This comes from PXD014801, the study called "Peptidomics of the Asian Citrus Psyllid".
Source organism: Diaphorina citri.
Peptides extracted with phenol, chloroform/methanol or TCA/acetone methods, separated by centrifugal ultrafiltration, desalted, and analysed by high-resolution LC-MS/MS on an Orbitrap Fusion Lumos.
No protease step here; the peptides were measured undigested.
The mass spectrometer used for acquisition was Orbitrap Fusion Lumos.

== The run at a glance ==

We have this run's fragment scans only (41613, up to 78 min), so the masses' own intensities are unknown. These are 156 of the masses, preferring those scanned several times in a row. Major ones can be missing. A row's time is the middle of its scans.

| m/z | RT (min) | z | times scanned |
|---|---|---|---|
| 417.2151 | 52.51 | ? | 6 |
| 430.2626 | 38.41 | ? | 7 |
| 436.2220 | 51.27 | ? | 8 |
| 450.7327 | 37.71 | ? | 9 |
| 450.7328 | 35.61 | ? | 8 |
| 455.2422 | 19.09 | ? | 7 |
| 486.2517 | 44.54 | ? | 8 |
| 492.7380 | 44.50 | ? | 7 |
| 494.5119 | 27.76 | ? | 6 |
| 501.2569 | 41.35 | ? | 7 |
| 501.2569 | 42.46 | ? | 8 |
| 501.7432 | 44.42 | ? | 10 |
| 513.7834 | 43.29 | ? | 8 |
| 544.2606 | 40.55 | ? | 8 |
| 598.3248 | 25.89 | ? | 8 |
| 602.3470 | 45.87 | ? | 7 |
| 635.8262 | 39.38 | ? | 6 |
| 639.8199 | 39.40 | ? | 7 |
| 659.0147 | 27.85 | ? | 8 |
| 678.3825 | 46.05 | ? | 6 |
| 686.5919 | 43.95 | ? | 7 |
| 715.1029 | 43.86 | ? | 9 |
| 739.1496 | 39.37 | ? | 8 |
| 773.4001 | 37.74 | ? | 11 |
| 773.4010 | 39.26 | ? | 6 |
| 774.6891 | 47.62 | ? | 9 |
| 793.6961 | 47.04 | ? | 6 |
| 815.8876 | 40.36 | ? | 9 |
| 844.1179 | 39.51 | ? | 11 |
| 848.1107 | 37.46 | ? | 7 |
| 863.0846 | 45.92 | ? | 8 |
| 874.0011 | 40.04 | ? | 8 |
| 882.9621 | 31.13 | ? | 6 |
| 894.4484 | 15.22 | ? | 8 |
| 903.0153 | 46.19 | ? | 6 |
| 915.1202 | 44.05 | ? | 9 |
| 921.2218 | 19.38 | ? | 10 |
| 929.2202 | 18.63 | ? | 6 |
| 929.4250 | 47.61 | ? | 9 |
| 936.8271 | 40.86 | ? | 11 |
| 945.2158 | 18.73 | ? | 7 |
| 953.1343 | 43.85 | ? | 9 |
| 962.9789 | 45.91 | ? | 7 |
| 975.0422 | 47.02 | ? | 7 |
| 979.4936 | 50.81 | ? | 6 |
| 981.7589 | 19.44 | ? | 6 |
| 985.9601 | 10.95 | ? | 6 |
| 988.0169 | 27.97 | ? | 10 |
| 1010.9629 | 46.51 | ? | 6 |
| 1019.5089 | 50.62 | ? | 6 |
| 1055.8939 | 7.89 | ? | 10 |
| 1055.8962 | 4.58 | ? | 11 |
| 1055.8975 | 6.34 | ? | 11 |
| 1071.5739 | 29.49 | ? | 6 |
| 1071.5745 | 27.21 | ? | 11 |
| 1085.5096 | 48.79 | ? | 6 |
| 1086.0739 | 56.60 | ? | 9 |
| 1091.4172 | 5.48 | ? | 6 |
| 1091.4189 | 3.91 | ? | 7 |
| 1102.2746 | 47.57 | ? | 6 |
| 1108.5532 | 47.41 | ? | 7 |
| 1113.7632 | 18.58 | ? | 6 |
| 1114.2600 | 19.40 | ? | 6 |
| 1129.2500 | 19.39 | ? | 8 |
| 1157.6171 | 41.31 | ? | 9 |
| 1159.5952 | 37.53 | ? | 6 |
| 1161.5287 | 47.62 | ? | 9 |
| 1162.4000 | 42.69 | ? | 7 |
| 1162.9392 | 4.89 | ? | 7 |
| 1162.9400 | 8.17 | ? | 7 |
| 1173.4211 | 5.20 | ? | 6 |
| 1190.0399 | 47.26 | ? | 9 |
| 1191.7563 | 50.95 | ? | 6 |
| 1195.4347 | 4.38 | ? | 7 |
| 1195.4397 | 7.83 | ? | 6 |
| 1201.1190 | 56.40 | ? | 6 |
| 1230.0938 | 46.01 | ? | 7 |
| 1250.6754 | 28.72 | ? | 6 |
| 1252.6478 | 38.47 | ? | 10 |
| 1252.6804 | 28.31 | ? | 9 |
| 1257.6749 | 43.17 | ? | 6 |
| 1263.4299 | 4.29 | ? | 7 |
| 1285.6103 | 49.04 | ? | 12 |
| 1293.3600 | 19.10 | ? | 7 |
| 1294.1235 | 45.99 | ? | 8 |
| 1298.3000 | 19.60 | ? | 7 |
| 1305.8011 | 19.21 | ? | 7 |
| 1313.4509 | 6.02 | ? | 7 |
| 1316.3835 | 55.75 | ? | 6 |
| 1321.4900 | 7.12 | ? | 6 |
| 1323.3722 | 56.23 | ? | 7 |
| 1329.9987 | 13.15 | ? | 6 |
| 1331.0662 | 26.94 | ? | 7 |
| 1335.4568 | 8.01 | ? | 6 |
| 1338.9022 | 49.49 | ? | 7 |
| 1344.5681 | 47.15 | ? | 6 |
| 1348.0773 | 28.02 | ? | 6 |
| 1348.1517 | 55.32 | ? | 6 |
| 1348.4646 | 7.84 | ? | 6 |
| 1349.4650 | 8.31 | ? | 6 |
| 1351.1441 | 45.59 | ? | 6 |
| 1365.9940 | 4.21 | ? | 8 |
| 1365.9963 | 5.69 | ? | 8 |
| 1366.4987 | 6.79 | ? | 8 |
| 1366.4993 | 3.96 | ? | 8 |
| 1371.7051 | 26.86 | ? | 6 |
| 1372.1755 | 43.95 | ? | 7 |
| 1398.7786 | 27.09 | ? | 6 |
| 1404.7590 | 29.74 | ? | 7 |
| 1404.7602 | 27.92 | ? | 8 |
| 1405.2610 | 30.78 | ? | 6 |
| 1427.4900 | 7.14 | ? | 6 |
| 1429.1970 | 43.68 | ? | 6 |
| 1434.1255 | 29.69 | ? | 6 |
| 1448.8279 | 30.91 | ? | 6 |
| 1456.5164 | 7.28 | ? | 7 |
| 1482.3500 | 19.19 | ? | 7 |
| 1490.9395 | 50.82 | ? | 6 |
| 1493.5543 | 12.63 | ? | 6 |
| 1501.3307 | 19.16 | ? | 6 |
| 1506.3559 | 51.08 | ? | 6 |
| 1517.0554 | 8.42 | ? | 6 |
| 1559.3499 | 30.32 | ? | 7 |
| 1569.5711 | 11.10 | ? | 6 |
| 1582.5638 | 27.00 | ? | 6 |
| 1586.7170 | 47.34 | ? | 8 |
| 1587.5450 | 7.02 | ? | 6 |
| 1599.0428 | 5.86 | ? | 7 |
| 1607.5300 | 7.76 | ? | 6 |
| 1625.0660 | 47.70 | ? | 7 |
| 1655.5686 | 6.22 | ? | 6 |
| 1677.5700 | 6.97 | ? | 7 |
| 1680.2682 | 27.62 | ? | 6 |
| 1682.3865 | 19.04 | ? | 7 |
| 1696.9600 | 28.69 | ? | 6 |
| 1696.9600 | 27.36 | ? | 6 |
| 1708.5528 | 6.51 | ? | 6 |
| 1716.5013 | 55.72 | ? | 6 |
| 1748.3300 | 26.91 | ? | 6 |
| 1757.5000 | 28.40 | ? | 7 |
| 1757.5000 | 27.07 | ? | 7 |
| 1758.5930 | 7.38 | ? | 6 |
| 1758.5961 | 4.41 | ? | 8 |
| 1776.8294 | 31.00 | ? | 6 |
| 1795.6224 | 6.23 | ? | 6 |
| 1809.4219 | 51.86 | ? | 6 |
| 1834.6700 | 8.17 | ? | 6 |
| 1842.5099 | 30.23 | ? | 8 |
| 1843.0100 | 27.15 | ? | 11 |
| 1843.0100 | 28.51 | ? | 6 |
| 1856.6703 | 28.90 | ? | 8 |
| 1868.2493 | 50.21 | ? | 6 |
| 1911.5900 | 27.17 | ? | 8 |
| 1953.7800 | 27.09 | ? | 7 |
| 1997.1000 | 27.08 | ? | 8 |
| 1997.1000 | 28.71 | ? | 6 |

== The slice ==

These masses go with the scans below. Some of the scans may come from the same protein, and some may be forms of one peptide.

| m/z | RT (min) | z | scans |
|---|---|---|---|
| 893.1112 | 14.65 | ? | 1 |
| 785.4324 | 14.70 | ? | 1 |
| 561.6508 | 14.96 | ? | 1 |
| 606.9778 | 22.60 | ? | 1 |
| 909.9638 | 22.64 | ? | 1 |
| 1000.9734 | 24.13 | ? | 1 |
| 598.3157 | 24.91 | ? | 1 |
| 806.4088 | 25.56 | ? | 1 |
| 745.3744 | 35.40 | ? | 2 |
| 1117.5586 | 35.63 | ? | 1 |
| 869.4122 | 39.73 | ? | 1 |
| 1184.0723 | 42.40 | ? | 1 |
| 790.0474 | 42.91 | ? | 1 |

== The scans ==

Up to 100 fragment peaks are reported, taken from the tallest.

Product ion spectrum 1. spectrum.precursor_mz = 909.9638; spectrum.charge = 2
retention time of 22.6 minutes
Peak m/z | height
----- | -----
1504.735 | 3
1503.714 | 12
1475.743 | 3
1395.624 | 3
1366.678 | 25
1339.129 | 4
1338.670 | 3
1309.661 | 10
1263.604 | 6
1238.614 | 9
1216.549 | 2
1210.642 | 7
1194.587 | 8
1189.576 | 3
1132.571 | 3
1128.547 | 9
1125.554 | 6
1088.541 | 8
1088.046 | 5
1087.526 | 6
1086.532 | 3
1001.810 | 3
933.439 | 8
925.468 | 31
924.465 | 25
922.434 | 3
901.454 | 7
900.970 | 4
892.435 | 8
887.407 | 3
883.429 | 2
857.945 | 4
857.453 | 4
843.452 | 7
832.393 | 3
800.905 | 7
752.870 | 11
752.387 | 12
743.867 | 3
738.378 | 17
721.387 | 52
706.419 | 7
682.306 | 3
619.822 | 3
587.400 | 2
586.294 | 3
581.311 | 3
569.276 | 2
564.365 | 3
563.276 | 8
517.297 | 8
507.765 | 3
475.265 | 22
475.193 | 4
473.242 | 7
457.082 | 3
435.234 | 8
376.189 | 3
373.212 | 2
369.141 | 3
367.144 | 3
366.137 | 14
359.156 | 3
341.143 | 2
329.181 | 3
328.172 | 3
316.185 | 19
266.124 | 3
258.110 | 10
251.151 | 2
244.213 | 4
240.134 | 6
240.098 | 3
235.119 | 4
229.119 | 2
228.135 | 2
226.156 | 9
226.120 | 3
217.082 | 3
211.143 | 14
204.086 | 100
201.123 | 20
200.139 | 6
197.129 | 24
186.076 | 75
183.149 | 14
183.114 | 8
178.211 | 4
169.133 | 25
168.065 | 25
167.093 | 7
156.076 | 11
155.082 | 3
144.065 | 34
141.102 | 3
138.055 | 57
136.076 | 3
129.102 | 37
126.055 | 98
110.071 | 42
Peak identities: 316.19 y3 +PLS, 581.31 y6 +AGH, 883.43 b8, 1125.55 b10 +NQ, 563.28 b10^2, 1238.61 b11 +I, 619.82 b11^2, 1309.66 b12 +A, 1366.68 b13 +G, 1503.71 b14 +H, 752.39 b14^2, 800.91 b15^2 +P, 857.45 b16^2 +L, 201.12 y2-H2O, 435.23 y4-H2O, 857.95 y16-NH3^2, 743.87 b14-NH3^2, 1210.64 a11, 900.97 parent-H2O^2, 901.45 parent-NH3^2, 110.07 Imm-H
Peptide candidates:
1. SPVNTRNNNQIAGHPLS, 98%
Protein: Ion transport peptide-like isoform X1 (LOC103514417, A0A3Q0J3X2)

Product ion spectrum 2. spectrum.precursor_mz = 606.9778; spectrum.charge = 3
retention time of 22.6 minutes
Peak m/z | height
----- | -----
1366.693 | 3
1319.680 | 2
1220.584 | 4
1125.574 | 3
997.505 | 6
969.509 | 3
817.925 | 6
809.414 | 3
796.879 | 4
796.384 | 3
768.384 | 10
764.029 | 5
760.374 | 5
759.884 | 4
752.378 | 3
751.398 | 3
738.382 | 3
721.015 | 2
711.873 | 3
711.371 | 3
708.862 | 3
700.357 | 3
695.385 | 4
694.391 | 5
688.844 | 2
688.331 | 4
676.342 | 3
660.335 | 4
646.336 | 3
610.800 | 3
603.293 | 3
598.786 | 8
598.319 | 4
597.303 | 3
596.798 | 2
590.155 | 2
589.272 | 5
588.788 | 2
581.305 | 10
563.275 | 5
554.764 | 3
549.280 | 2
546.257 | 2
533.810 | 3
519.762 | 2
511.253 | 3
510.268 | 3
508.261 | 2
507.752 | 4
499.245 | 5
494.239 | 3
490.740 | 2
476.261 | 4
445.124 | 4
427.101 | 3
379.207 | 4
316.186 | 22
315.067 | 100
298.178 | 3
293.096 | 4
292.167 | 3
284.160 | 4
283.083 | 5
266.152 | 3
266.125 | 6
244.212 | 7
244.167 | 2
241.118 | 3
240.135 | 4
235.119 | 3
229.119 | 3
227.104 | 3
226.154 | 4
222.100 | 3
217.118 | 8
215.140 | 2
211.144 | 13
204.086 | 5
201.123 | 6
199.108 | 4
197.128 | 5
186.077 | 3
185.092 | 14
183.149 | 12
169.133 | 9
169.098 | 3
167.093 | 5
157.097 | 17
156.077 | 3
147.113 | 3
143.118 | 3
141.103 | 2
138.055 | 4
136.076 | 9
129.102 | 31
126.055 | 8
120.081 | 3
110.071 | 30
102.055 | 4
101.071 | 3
Same neutral mass as scan 1, at another charge and at about the same time. Recurring here: that scan's b10^2, b13, b14^2, y3 and y6.
Peak identities: 316.19 y3 +PLS, 510.27 y5 +GH, 581.31 y6 +A, 694.39 y7 +I, 711.37 y13^2, 768.38 y14^2 +N, 817.93 y15^2 +V, 185.09 b2 +SP, 284.16 b3 +V, 499.25 b5 +NT, 563.28 b10^2, 1366.69 b13 +IAG, 752.38 b14^2 +H, 201.12 y2-H2O, 298.18 y3-H2O, 759.88 y14-NH3^2, 809.41 y15-NH3^2, 266.15 b3-H2O, 751.40 b7-H2O, 490.74 b9-NH3^2, 554.76 b10-NH3^2, 610.80 b11-H2O^2, 646.34 b12-H2O^2, 157.10 a2, 266.13 internal AGH, 379.21 internal IAGH, 101.07 Imm-Q, 110.07 Imm-H, 711.87 y13^2+i
Peptide candidates:
1. SPVNTRNNNQIAGHPLS, 99%
Protein: Ion transport peptide-like isoform X1 (LOC103514417, A0A3Q0J3X2)

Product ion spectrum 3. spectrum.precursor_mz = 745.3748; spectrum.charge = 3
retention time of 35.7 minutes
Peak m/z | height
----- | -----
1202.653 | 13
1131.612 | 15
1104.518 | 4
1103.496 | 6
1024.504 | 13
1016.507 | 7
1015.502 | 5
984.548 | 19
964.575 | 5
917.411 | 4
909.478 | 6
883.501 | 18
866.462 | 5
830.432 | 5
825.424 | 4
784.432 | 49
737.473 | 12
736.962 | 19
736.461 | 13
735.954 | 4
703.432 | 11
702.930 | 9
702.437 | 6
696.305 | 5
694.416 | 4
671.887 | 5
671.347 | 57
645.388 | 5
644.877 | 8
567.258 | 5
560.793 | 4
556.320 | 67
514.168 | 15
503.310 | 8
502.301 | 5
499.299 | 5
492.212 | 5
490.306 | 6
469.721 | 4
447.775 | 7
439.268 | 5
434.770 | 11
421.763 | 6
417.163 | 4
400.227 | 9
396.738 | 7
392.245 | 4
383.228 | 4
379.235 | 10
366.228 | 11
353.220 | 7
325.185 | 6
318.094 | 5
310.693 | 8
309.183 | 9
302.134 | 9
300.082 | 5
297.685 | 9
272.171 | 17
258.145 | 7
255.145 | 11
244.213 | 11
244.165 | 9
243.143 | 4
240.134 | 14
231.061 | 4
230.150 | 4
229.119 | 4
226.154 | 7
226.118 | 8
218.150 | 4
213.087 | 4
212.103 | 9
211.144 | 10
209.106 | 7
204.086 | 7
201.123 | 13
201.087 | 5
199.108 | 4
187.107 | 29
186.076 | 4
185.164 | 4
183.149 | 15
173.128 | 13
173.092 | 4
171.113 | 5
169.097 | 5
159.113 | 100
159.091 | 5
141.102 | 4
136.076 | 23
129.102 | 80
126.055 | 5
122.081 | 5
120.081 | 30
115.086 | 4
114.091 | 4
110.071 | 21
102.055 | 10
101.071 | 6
Peak identities: 272.17 y2 +PR, 400.23 y3 +Q, 499.30 y4 +V, 556.32 y5 +G, 671.35 y6 +D, 784.43 y7 +L, 883.50 y8 +V, 984.55 y9 +T, 1131.61 y10 +F, 1202.65 y11 +A, 909.48 y17^2, 1024.50 y19^2 +DD, 187.11 b2 +SV, 302.13 b3 +D, 417.16 b4 +D, 1103.50 b11, 255.15 y2-NH3, 1015.50 y19-H2O^2, 169.10 b2-H2O, 159.11 a2, 173.09 internal AT, 173.13 internal TV-CO, 201.12 internal TV, 226.12 internal QP, 229.12 internal LD, 231.06 internal DD, 243.14 internal NK, 300.08 internal DDS-H2O, 318.09 internal DDS, 325.19 internal VQP, 101.07 Imm-Q, 120.08 Imm-F
Peptide candidates:
1. SVDDSATNNKAFTVLDGVQPR, 99%
Protein: Integral membrane protein 2 (LOC103514278, A0A1S3D9Z0)

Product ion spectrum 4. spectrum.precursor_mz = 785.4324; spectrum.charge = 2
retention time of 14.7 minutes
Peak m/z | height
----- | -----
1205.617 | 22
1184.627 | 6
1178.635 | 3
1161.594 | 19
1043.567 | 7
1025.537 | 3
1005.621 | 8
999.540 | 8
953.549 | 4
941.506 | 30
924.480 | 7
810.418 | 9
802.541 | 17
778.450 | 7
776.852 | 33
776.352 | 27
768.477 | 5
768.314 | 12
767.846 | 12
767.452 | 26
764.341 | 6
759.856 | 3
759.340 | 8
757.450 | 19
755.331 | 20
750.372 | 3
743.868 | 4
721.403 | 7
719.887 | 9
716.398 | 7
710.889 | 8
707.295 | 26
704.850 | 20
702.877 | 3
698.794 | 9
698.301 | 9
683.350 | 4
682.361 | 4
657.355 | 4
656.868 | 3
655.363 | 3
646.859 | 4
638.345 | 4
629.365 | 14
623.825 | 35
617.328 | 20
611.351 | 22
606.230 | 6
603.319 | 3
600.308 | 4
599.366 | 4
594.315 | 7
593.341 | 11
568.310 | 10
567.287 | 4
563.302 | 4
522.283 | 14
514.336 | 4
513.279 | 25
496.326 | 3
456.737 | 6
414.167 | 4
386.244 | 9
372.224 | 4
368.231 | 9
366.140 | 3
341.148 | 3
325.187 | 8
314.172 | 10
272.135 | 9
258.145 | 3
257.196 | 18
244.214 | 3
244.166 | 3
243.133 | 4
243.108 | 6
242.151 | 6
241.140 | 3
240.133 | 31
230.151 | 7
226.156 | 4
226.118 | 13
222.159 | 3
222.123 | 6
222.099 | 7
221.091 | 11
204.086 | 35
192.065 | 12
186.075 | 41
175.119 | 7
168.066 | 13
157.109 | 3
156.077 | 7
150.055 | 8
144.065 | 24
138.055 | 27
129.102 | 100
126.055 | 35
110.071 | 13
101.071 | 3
Peak identities: 617.33 y5, 716.40 y6 +V, 941.51 y8 +PQ, 1184.63 y10 +KD, 656.87 y11^2 +K, 258.15 b2 +EK, 386.24 b3 +K, 514.34 b4 +K, 629.37 b5 +D, 953.55 b8 +PQV, 719.89 b12^2, 242.15 y2-H2O, 243.13 y2-NH3, 600.31 y5-NH3, 924.48 y8-NH3, 240.13 b2-H2O, 368.23 b3-H2O, 496.33 b4-H2O, 611.35 b5-H2O, 646.86 b11-H2O^2, 710.89 b12-H2O^2, 230.15 a2, 101.07 Imm-Q
Peptide candidates:
1. EKKKDPQVKDNQL, 98%
Protein: Neprilysin-1-like (LOC103512868, A0A3Q0J0M1)

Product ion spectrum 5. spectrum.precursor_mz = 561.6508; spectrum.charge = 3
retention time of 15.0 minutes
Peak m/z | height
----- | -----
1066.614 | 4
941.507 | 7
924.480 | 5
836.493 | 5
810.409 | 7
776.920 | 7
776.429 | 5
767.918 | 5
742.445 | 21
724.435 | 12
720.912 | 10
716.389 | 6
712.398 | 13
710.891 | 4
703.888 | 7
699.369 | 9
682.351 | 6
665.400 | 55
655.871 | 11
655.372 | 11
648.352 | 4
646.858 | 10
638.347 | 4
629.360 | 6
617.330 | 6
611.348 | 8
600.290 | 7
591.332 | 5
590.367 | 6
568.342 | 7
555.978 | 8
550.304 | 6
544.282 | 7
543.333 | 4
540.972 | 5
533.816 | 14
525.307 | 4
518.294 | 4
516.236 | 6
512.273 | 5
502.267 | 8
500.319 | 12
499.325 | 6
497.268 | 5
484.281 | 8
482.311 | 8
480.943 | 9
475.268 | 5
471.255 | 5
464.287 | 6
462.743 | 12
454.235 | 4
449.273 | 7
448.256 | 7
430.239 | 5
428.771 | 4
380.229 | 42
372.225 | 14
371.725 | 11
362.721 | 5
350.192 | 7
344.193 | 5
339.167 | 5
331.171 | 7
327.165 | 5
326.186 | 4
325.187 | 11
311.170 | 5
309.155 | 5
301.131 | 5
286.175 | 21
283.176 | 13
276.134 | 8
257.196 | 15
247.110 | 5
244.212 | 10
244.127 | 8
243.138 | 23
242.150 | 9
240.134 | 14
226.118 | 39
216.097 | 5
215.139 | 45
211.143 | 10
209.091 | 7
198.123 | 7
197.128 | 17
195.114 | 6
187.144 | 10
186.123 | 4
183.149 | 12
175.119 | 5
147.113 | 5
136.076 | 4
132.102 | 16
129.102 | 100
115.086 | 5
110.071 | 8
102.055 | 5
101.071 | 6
Compared with scan 4, this peptide measures about 113.08 Da heavier. The peaks in common include that scan's y5, y6 and y8. Moved by the same mass, divided by the ion's charge: that scan's b3 to 499.33 (b4 here), b5 to 742.45 (b6 here), b8 to 1066.61 (b9 here), b12^2 to 776.43 (b13^2 here).
Peak identities: 132.10 y1 +L, 617.33 y5, 716.39 y6 +V, 941.51 y8 +PQ, 471.26 y8^2, 720.91 y12^2, 480.94 y12^3, 243.14 b2 +LE, 499.33 b4 +KK, 742.45 b6 +KD, 371.73 b6^2, 484.28 b8^2 +PQ, 1066.61 b9 +V, 533.82 b9^2, 655.37 b11^2 +KD, 712.40 b12^2 +N, 776.43 b13^2 +Q, 242.15 y2-H2O, 600.29 y5-NH3, 699.37 y6-NH3, 350.19 y6-NH3^2, 924.48 y8-NH3, 462.74 y8-NH3^2, 648.35 y11-NH3^2, 776.92 y13-NH3^2, 724.44 b6-H2O, 362.72 b6-H2O^2, 525.31 b9-NH3^2, 646.86 b11-NH3^2, 703.89 b12-NH3^2, 767.92 b13-NH3^2, 215.14 a2, 555.98 parent-NH3^3, 325.19 internal PQV, 372.23 internal KKD, 500.32 internal KKKD, 682.35 internal PQVKDN, 101.07 Imm-Q, 102.06 Imm-E, 655.87 b11^2+i
Peptide candidates:
1. LEKKKDPQVKDNQL, 99%
Protein: Neprilysin-1-like (LOC103512868, A0A3Q0J0M1)

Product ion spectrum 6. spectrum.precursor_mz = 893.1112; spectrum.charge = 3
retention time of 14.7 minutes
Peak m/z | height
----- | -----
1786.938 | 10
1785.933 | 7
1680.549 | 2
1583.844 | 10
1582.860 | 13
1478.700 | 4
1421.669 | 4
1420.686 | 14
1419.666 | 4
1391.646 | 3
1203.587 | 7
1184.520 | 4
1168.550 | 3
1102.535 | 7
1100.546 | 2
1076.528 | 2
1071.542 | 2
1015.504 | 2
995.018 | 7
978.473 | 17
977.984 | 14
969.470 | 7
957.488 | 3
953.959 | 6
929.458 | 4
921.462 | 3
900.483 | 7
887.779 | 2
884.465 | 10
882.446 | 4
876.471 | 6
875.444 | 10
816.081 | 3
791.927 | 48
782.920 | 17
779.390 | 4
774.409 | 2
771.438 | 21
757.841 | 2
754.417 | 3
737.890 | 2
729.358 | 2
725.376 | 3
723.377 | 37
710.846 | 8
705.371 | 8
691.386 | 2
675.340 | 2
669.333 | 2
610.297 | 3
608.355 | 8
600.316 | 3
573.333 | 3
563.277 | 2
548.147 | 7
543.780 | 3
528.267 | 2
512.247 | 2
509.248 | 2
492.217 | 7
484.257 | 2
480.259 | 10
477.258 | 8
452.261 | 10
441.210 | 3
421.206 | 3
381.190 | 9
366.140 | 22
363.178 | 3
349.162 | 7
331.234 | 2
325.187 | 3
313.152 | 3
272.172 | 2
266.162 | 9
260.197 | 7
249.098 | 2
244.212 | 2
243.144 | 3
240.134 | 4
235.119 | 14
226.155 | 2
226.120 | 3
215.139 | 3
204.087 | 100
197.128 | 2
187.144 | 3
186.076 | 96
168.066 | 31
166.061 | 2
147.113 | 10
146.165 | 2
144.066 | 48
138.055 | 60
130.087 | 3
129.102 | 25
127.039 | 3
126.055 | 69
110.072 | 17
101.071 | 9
Peak identities: 147.11 y1 +K, 260.20 y2 +L, 331.23 y3 +A, 573.33 y5 +NQ, 771.44 y7 +PT, 900.48 y8 +E, 1015.50 y9 +D, 1102.54 y10 +S, 1203.59 y11 +T, 1391.65 y13 +ST, 1478.70 y14 +S, 929.46 y17^2 +HNK, 977.98 y18^2 +P, 215.14 b2 +IT, 480.26 b4 +QH, 608.36 b5 +K, 723.38 b6 +D, 957.49 b8 +PH, 1071.54 b9 +N, 600.32 b10^2 +K, 953.96 b17^2, 129.10 y1-H2O, 130.09 y1-NH3, 754.42 y7-NH3, 969.47 y18-NH3^2, 197.13 b2-H2O, 325.19 b3-H2O, 705.37 b6-H2O, 729.36 b13-NH3^2, 779.39 b14-H2O^2, 187.14 a2, 452.26 a4, 313.15 internal PTN, 349.16 internal PHN, 381.19 internal HKD, 441.21 internal PTNQ, 477.26 internal PHNK, 509.25 internal QHKD, 512.25 internal PTNQA, 101.07 Imm-Q, 110.07 Imm-H
Peptide candidates:
1. ITQHKDPHNKSSTTSDEPTNQALK, 99%
Protein: Death-associated protein 1 (LOC103518836, A0A1S3DJB6)

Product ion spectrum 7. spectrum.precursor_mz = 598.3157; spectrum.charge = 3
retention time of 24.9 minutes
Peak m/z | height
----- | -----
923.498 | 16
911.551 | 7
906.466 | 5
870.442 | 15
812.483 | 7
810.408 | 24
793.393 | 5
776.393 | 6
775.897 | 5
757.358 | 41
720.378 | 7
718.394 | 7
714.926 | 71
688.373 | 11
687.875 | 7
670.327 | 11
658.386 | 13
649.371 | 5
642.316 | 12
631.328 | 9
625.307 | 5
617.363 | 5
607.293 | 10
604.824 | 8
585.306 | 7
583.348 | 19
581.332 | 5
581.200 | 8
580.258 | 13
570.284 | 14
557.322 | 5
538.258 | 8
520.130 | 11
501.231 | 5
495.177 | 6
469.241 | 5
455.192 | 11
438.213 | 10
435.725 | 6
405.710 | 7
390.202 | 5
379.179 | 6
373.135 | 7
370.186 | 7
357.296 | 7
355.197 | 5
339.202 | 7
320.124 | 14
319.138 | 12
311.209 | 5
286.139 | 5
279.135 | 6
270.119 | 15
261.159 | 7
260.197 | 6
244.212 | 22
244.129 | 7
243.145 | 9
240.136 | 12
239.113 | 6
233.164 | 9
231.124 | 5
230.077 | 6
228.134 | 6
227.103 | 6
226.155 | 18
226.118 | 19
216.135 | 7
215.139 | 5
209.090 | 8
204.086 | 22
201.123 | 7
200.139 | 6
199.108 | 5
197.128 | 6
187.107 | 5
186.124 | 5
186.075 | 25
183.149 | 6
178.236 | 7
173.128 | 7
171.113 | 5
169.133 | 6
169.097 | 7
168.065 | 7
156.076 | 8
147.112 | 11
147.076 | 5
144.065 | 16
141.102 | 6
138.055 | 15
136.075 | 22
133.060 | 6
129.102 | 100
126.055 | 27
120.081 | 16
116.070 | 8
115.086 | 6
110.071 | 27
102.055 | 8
Peak identities: 133.06 y1 +N, 270.12 y2 +H, 670.33 y6, 757.36 y7 +S, 379.18 y7^2, 870.44 y8 +I, 435.73 y8^2, 604.82 y12^2, 718.39 y14^2 +NI, 775.90 y15^2 +D, 243.15 b2 +NK, 585.31 b5 +DNI, 642.32 b6 +G, 370.19 b7^2 +P, 810.41 b8 +A, 405.71 b8^2, 923.50 b9 +I, 226.12 b2-NH3, 455.19 b4-NH3, 793.39 b8-NH3, 906.47 b9-NH3, 339.20 internal IGPA, 110.07 Imm-H, 776.39 y15^2+i
Peptide candidates:
1. NKDNIGPAIISASNKHN, 99%
Protein: CDGSH iron-sulfur domain-containing protein 2 homologue (LOC103522229, A0A3Q0JNL0)

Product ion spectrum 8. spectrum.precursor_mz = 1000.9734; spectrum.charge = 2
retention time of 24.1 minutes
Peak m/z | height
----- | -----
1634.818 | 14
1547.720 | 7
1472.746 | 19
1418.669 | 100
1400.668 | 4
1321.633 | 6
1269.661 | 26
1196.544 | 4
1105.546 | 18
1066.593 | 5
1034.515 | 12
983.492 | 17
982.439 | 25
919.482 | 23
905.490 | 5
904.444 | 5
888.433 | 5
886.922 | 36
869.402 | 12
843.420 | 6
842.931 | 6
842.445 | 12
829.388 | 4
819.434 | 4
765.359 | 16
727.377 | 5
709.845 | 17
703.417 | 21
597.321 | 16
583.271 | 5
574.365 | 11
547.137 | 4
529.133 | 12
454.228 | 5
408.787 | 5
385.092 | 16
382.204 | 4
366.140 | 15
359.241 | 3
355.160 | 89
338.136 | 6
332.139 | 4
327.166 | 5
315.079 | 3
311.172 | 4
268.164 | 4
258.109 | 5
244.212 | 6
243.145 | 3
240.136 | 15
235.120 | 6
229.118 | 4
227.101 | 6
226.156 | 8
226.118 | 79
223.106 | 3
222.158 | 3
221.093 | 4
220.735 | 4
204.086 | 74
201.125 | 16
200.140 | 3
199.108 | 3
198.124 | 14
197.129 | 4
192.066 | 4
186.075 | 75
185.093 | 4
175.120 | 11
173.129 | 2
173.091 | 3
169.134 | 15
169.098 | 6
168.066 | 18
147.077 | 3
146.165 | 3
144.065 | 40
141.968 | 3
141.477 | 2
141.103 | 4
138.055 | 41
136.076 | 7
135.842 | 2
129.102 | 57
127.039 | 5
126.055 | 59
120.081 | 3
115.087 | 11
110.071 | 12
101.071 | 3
Peak identities: 175.12 y1 +R, 359.24 y3 +AI, 574.37 y5 +SK, 703.42 y6 +E, 919.48 y8 +TD, 1034.52 y9 +D, 1105.55 y10 +A, 1321.63 y12 +SE, 1418.67 y13 +P, 709.85 y13^2, 1547.72 y14 +E, 886.92 y16^2 +PQ, 229.12 b2 +DL, 454.23 b4 +PQ, 583.27 b5 +E, 1400.67 y13-H2O, 765.36 y14-H2O^2, 829.39 y15-H2O^2, 201.13 a2, 355.16 internal PQE, 101.07 Imm-Q
Peptide candidates:
1. DLPQEPSEADTDESKAIR, 99%
Protein: Neprilysin-2-like (LOC103520151, A0A3Q0JFC5)

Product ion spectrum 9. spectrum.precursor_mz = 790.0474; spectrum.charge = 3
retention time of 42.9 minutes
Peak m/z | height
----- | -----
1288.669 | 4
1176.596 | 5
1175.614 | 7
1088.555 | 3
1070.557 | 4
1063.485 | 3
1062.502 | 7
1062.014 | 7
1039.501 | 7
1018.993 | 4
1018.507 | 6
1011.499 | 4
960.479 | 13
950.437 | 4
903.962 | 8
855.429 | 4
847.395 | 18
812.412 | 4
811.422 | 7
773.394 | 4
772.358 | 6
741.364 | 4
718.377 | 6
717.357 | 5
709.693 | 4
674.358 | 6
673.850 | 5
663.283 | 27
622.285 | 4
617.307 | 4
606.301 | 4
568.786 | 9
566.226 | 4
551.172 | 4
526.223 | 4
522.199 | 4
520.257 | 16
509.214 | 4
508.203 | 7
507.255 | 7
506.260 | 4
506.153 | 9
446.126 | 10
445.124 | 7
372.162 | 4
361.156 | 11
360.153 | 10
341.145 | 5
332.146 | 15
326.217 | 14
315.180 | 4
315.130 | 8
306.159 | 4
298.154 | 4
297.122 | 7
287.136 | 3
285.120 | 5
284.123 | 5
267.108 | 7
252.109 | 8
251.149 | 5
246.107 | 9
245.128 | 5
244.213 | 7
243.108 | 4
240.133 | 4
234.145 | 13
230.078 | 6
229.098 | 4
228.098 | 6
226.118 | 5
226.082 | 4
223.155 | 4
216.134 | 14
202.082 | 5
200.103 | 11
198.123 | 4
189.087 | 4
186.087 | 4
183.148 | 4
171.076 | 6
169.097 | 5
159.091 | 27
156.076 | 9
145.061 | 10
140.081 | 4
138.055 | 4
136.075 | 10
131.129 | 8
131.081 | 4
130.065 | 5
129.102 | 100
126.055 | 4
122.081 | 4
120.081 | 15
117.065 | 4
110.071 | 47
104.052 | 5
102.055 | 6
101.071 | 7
Peak identities: 234.15 y2 +KS, 507.26 y4 +SW, 622.29 y5 +D, 847.40 y8 +GPA, 960.48 y9 +L, 1088.56 y10 +K, 1175.61 y11 +S, 1288.67 y12 +L, 718.38 y13^2 +F, 811.42 y14^2 +W, 903.96 y16^2 +GQ, 1018.51 y18^2 +ND, 1062.01 y19^2 +S, 145.06 b2 +SG, 246.11 b3 +T, 216.13 y2-H2O, 245.13 y4-H2O^2, 772.36 y7-H2O, 1070.56 y10-H2O, 228.10 b3-H2O, 315.13 b4-H2O, 117.07 a2, 226.12 internal GPA, 284.12 internal PAD, 341.15 internal GPAD, 360.15 internal GTSN, 101.07 Imm-Q, 120.08 Imm-F, 159.09 Imm-W
Peptide candidates:
1. SGTSNDGQWFLSKLGPADSWKS, 99%
Protein: Uncharacterized protein LOC103522153 (LOC103522153, A0A1S3DNT3)

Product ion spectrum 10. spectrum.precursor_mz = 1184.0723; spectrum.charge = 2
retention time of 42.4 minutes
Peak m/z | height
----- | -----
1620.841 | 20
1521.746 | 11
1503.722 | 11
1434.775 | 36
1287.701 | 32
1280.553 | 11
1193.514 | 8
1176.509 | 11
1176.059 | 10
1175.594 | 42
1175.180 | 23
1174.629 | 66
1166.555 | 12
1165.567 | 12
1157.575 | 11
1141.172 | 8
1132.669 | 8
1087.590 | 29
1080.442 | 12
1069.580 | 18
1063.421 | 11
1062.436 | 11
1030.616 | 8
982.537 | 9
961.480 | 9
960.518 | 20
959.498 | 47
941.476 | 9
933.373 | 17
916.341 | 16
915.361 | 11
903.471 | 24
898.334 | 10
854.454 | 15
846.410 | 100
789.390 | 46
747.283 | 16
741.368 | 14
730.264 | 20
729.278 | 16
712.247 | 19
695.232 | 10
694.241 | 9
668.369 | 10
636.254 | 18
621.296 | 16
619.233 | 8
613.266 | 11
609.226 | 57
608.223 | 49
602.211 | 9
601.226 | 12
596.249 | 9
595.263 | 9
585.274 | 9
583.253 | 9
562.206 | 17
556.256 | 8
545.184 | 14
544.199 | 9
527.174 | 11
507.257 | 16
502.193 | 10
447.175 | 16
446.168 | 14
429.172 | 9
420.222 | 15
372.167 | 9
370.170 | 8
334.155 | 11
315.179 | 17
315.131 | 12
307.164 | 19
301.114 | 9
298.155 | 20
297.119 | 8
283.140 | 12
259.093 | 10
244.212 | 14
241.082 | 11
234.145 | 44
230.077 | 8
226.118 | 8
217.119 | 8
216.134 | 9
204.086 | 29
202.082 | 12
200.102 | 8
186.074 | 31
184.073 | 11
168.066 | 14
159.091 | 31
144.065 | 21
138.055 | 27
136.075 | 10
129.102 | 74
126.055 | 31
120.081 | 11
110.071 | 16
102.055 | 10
Peak identities: 234.15 y2 +KS, 420.22 y3 +W, 507.26 y4 +S, 621.30 y5 +N, 789.39 y7 +PA, 846.41 y8 +G, 959.50 y9 +L, 1087.59 y10 +K, 1174.63 y11 +S, 1287.70 y12 +L, 1434.78 y13 +F, 1620.84 y14 +W, 903.47 y16^2 +GQ, 447.18 b5, 562.21 b6 +D, 619.23 b7 +G, 747.28 b8 +Q, 933.37 b9 +W, 1080.44 b10 +F, 1193.51 b11 +L, 1280.55 b12 +S, 1521.75 b14 +KL, 216.13 y2-H2O, 217.12 y2-NH3, 941.48 y9-H2O, 1069.58 y10-H2O, 1157.58 y11-NH3, 315.13 b4-H2O, 429.17 b5-H2O, 544.20 b6-H2O, 545.18 b6-NH3, 601.23 b7-H2O, 602.21 b7-NH3, 729.28 b8-H2O, 730.26 b8-NH3, 915.36 b9-H2O, 916.34 b9-NH3, 1062.44 b10-H2O, 1063.42 b10-NH3, 1176.51 b11-NH3, 1503.72 b14-H2O, 184.07 internal SN-H2O, 202.08 internal SN, 226.12 internal GPA, 230.08 internal ND, 283.14 internal PAN, 301.11 internal DGQ, 315.18 internal WK, 334.16 internal WF, 370.17 internal PANS, 372.17 internal GQW, 120.08 Imm-F, 159.09 Imm-W
Peptide candidates:
1. SGTSNDGQWFLSKLGPANSWKS, 99%
Protein: Uncharacterized protein LOC103522153 (LOC103522153, A0A1S3DNT3)

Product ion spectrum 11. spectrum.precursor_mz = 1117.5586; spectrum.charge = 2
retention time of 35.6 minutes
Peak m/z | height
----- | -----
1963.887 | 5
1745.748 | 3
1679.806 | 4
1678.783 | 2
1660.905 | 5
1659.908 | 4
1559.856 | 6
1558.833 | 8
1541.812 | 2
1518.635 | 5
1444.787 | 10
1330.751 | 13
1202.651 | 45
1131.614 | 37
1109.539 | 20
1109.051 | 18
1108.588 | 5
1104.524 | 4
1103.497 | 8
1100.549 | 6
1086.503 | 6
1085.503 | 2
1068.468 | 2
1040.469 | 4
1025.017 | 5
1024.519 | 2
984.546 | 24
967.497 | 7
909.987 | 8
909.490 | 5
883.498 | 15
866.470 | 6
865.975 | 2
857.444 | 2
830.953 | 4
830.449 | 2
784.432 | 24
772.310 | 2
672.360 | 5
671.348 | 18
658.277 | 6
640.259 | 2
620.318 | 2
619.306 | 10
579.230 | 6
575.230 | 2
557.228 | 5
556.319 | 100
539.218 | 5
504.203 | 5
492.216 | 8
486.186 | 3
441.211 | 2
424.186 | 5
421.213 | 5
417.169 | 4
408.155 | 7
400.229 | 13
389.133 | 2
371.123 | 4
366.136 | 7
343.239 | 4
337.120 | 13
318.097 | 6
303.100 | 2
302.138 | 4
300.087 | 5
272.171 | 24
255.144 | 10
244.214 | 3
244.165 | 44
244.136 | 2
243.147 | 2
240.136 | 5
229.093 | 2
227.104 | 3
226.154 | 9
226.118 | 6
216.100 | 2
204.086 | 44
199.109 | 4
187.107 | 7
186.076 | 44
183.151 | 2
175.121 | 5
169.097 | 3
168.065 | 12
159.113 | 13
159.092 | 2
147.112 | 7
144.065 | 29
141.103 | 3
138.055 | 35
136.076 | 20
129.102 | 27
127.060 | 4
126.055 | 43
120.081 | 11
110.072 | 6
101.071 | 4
The same neutral mass as scan 3, at another charge and at about the same time. Recurring here: scan 3's y6, y7, y8, y9, y10, y11, y17^2 and y19^2.
Peak identities: 175.12 y1 +R, 272.17 y2 +P, 400.23 y3 +Q, 556.32 y5 +GV, 671.35 y6 +D, 784.43 y7 +L, 883.50 y8 +V, 984.55 y9 +T, 1131.61 y10 +F, 1202.65 y11 +A, 1330.75 y12 +K, 1444.79 y13 +N, 1558.83 y14 +N, 1659.91 y15 +T, 830.45 y15^2, 865.98 y16^2 +A, 909.49 y17^2 +S, 1024.52 y19^2 +DD, 187.11 b2 +SV, 302.14 b3 +D, 417.17 b4 +D, 504.20 b5 +S, 575.23 b6 +A, 1103.50 b11, 1678.78 b16, 255.14 y2-NH3, 866.47 y8-NH3, 1541.81 y14-NH3, 857.44 y16-NH3^2, 169.10 b2-H2O, 486.19 b5-H2O, 557.23 b6-H2O, 658.28 b7-H2O, 772.31 b8-H2O, 1085.50 b11-H2O, 159.11 a2, 1109.05 parent-NH3^2, 216.10 internal TN, 226.12 internal QP, 229.09 internal NN, 243.15 internal NK, 389.13 internal DDSA, 101.07 Imm-Q, 120.08 Imm-F, 830.95 y15^2+i, 909.99 y17^2+i, 1660.91 y15+i
Peptide candidates:
1. SVDDSATNNKAFTVLDGVQPR, 99%
Protein: Integral membrane protein 2 (LOC103514278, A0A1S3D9Z0)

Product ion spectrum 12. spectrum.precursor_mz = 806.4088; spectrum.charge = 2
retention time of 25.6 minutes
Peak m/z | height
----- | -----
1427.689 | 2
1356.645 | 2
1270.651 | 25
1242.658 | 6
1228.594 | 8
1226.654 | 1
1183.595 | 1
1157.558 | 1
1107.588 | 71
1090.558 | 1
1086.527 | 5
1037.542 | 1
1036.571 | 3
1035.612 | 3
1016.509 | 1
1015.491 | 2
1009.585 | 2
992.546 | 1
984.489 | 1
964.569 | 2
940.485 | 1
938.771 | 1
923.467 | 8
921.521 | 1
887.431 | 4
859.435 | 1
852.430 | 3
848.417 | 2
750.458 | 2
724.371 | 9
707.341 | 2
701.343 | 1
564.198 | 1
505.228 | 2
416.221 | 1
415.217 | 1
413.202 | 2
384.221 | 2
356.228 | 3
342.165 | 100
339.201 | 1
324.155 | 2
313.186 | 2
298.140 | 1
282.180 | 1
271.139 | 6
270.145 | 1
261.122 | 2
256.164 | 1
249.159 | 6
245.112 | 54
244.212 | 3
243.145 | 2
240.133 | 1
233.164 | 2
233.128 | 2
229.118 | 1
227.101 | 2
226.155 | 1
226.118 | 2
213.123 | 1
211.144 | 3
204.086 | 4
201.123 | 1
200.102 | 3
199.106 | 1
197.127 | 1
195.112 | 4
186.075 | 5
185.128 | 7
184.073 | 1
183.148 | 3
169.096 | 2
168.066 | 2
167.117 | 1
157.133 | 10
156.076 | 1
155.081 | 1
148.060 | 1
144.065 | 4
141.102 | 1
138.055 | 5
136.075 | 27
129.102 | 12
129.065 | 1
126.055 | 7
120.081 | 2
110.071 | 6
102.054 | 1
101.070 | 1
Peak identities: 148.06 y1 +E, 245.11 y2 +P, 342.17 y3 +P, 505.23 y4 +Y, 1228.59 y11, 1356.65 y13 +GA, 1427.69 y14 +A, 185.13 b2 +AI, 256.16 b3 +A, 313.19 b4 +G, 384.22 b5 +A, 750.46 b8 +PIR, 921.52 b10 +GN, 1107.59 b12 +AD, 1270.65 b13 +Y, 227.10 y2-H2O, 324.16 y3-H2O, 167.12 b2-H2O, 1090.56 b12-NH3, 724.37 b15-NH3^2, 157.13 a2, 356.23 a5, 1242.66 a13, 101.07 internal AG-CO, 129.07 internal AG, 141.10 internal AP-CO, 169.10 internal AP, 183.15 internal PI-CO, 195.11 internal PP, 200.10 internal AGA, 211.14 internal PI, 226.12 internal GAP, 233.13 internal YP-CO, 261.12 internal YP, 282.18 internal API, 339.20 internal GAPI, 102.05 Imm-E, 136.08 Imm-Y
Peptide candidates:
1. AIAGAPIRGNADYPPE, 99%
Protein: Death-associated protein 1 (LOC103518836, A0A1S3DJB6)

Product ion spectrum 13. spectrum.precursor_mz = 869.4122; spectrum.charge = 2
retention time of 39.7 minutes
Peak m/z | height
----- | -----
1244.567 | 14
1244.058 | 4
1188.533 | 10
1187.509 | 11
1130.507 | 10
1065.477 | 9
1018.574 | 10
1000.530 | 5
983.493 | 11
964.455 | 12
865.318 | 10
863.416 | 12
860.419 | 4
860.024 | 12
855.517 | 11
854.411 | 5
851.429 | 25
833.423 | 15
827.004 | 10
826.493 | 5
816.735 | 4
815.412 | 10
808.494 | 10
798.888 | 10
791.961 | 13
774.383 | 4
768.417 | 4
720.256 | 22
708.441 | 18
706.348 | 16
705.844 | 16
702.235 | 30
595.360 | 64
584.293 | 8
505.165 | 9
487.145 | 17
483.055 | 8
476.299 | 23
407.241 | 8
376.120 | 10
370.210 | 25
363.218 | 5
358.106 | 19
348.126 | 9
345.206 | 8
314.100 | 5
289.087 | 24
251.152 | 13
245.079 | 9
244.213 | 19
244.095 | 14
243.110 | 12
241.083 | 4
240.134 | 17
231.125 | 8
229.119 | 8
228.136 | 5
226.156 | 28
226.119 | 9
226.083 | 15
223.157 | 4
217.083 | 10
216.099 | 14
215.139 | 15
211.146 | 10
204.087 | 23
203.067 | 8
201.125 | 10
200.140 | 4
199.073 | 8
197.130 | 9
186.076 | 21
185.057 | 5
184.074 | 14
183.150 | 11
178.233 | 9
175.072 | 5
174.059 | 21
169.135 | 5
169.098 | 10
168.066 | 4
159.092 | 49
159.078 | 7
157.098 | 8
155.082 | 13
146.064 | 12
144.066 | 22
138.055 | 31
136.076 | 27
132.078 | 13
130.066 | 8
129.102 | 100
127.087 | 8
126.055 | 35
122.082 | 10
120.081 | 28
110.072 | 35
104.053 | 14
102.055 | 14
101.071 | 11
Peak identities: 370.21 y3 +HLT, 595.36 y5 +PK, 708.44 y6 +L, 855.52 y7 +F, 1018.57 y8 +Y, 174.06 b1 +(ac)-M, 289.09 b2 +D, 376.12 b3 +S, 505.17 b4 +E, 720.26 b6 +NT, 102.06 y1-H2O, 215.14 y2-H2O, 774.38 y13-NH3^2, 358.11 b3-H2O, 487.15 b4-H2O, 702.24 b6-H2O, 865.32 b7-H2O, 146.06 a1, 348.13 a3, 860.42 parent-H2O^2, 363.22 internal PKH, 476.30 internal LPKH, 104.05 Imm-M, 110.07 Imm-H, 120.08 Imm-F, 136.08 Imm-Y
Peptide candidates:
1. (ac)-MDSENTYFLPKHLT, 99%
Protein: Amino acid transporter AVT1J (LOC103512626, A0A3Q0J569)

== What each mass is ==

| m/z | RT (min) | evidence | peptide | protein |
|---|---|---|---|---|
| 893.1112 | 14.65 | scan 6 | ITQHKDPHNKSSTTSDEPTNQALK | Death-associated protein 1 (A0A1S3DJB6) |
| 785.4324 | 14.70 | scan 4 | EKKKDPQVKDNQL | Neprilysin-1-like (A0A3Q0J0M1) |
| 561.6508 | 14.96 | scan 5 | LEKKKDPQVKDNQL | Neprilysin-1-like (A0A3Q0J0M1) |
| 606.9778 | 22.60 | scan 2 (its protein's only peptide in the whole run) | SPVNTRNNNQIAGHPLS | Ion transport peptide-like isoform X1 (A0A3Q0J3X2) (rests on one peptide) |
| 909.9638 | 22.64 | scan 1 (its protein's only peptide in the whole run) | SPVNTRNNNQIAGHPLS | Ion transport peptide-like isoform X1 (A0A3Q0J3X2) (rests on one peptide) |
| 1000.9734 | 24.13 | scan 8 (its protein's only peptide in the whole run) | DLPQEPSEADTDESKAIR | Neprilysin-2-like (A0A3Q0JFC5) (rests on one peptide) |
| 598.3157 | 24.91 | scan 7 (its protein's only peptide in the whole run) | NKDNIGPAIISASNKHN | CDGSH iron-sulfur domain-containing protein 2 homologue (A0A3Q0JNL0) (rests on one peptide) |
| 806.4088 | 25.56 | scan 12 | AIAGAPIRGNADYPPE | Death-associated protein 1 (A0A1S3DJB6) |
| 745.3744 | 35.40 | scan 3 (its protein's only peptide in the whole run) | SVDDSATNNKAFTVLDGVQPR | Integral membrane protein 2 (A0A1S3D9Z0) (rests on one peptide) |
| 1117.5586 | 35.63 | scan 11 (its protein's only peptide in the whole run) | SVDDSATNNKAFTVLDGVQPR | Integral membrane protein 2 (A0A1S3D9Z0) (rests on one peptide) |
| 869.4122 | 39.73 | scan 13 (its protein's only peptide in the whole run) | (ac)-MDSENTYFLPKHLT | Amino acid transporter AVT1J (A0A3Q0J569) (rests on one peptide) |
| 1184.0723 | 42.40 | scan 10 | SGTSNDGQWFLSKLGPANSWKS | Uncharacterized protein LOC103522153 (A0A1S3DNT3) |
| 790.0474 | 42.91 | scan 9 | SGTSNDGQWFLSKLGPADSWKS | Uncharacterized protein LOC103522153 (A0A1S3DNT3) |

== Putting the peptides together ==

- Scans 4 and 5: 2 peptides of Neprilysin-1-like (LOC103512868, A0A3Q0J0M1). These scans cover residues 41-54 of its 741 residues.
- Scans 6 and 12: 2 peptides of Death-associated protein 1 (LOC103518836, A0A1S3DJB6). These scans cover residues 22-45 and 55-70 of its 99 residues.
- Scans 9 and 10: 2 peptides of Uncharacterized protein LOC103522153 (LOC103522153, A0A1S3DNT3). These scans cover residues 5-26 and 64-85 of its 209 residues.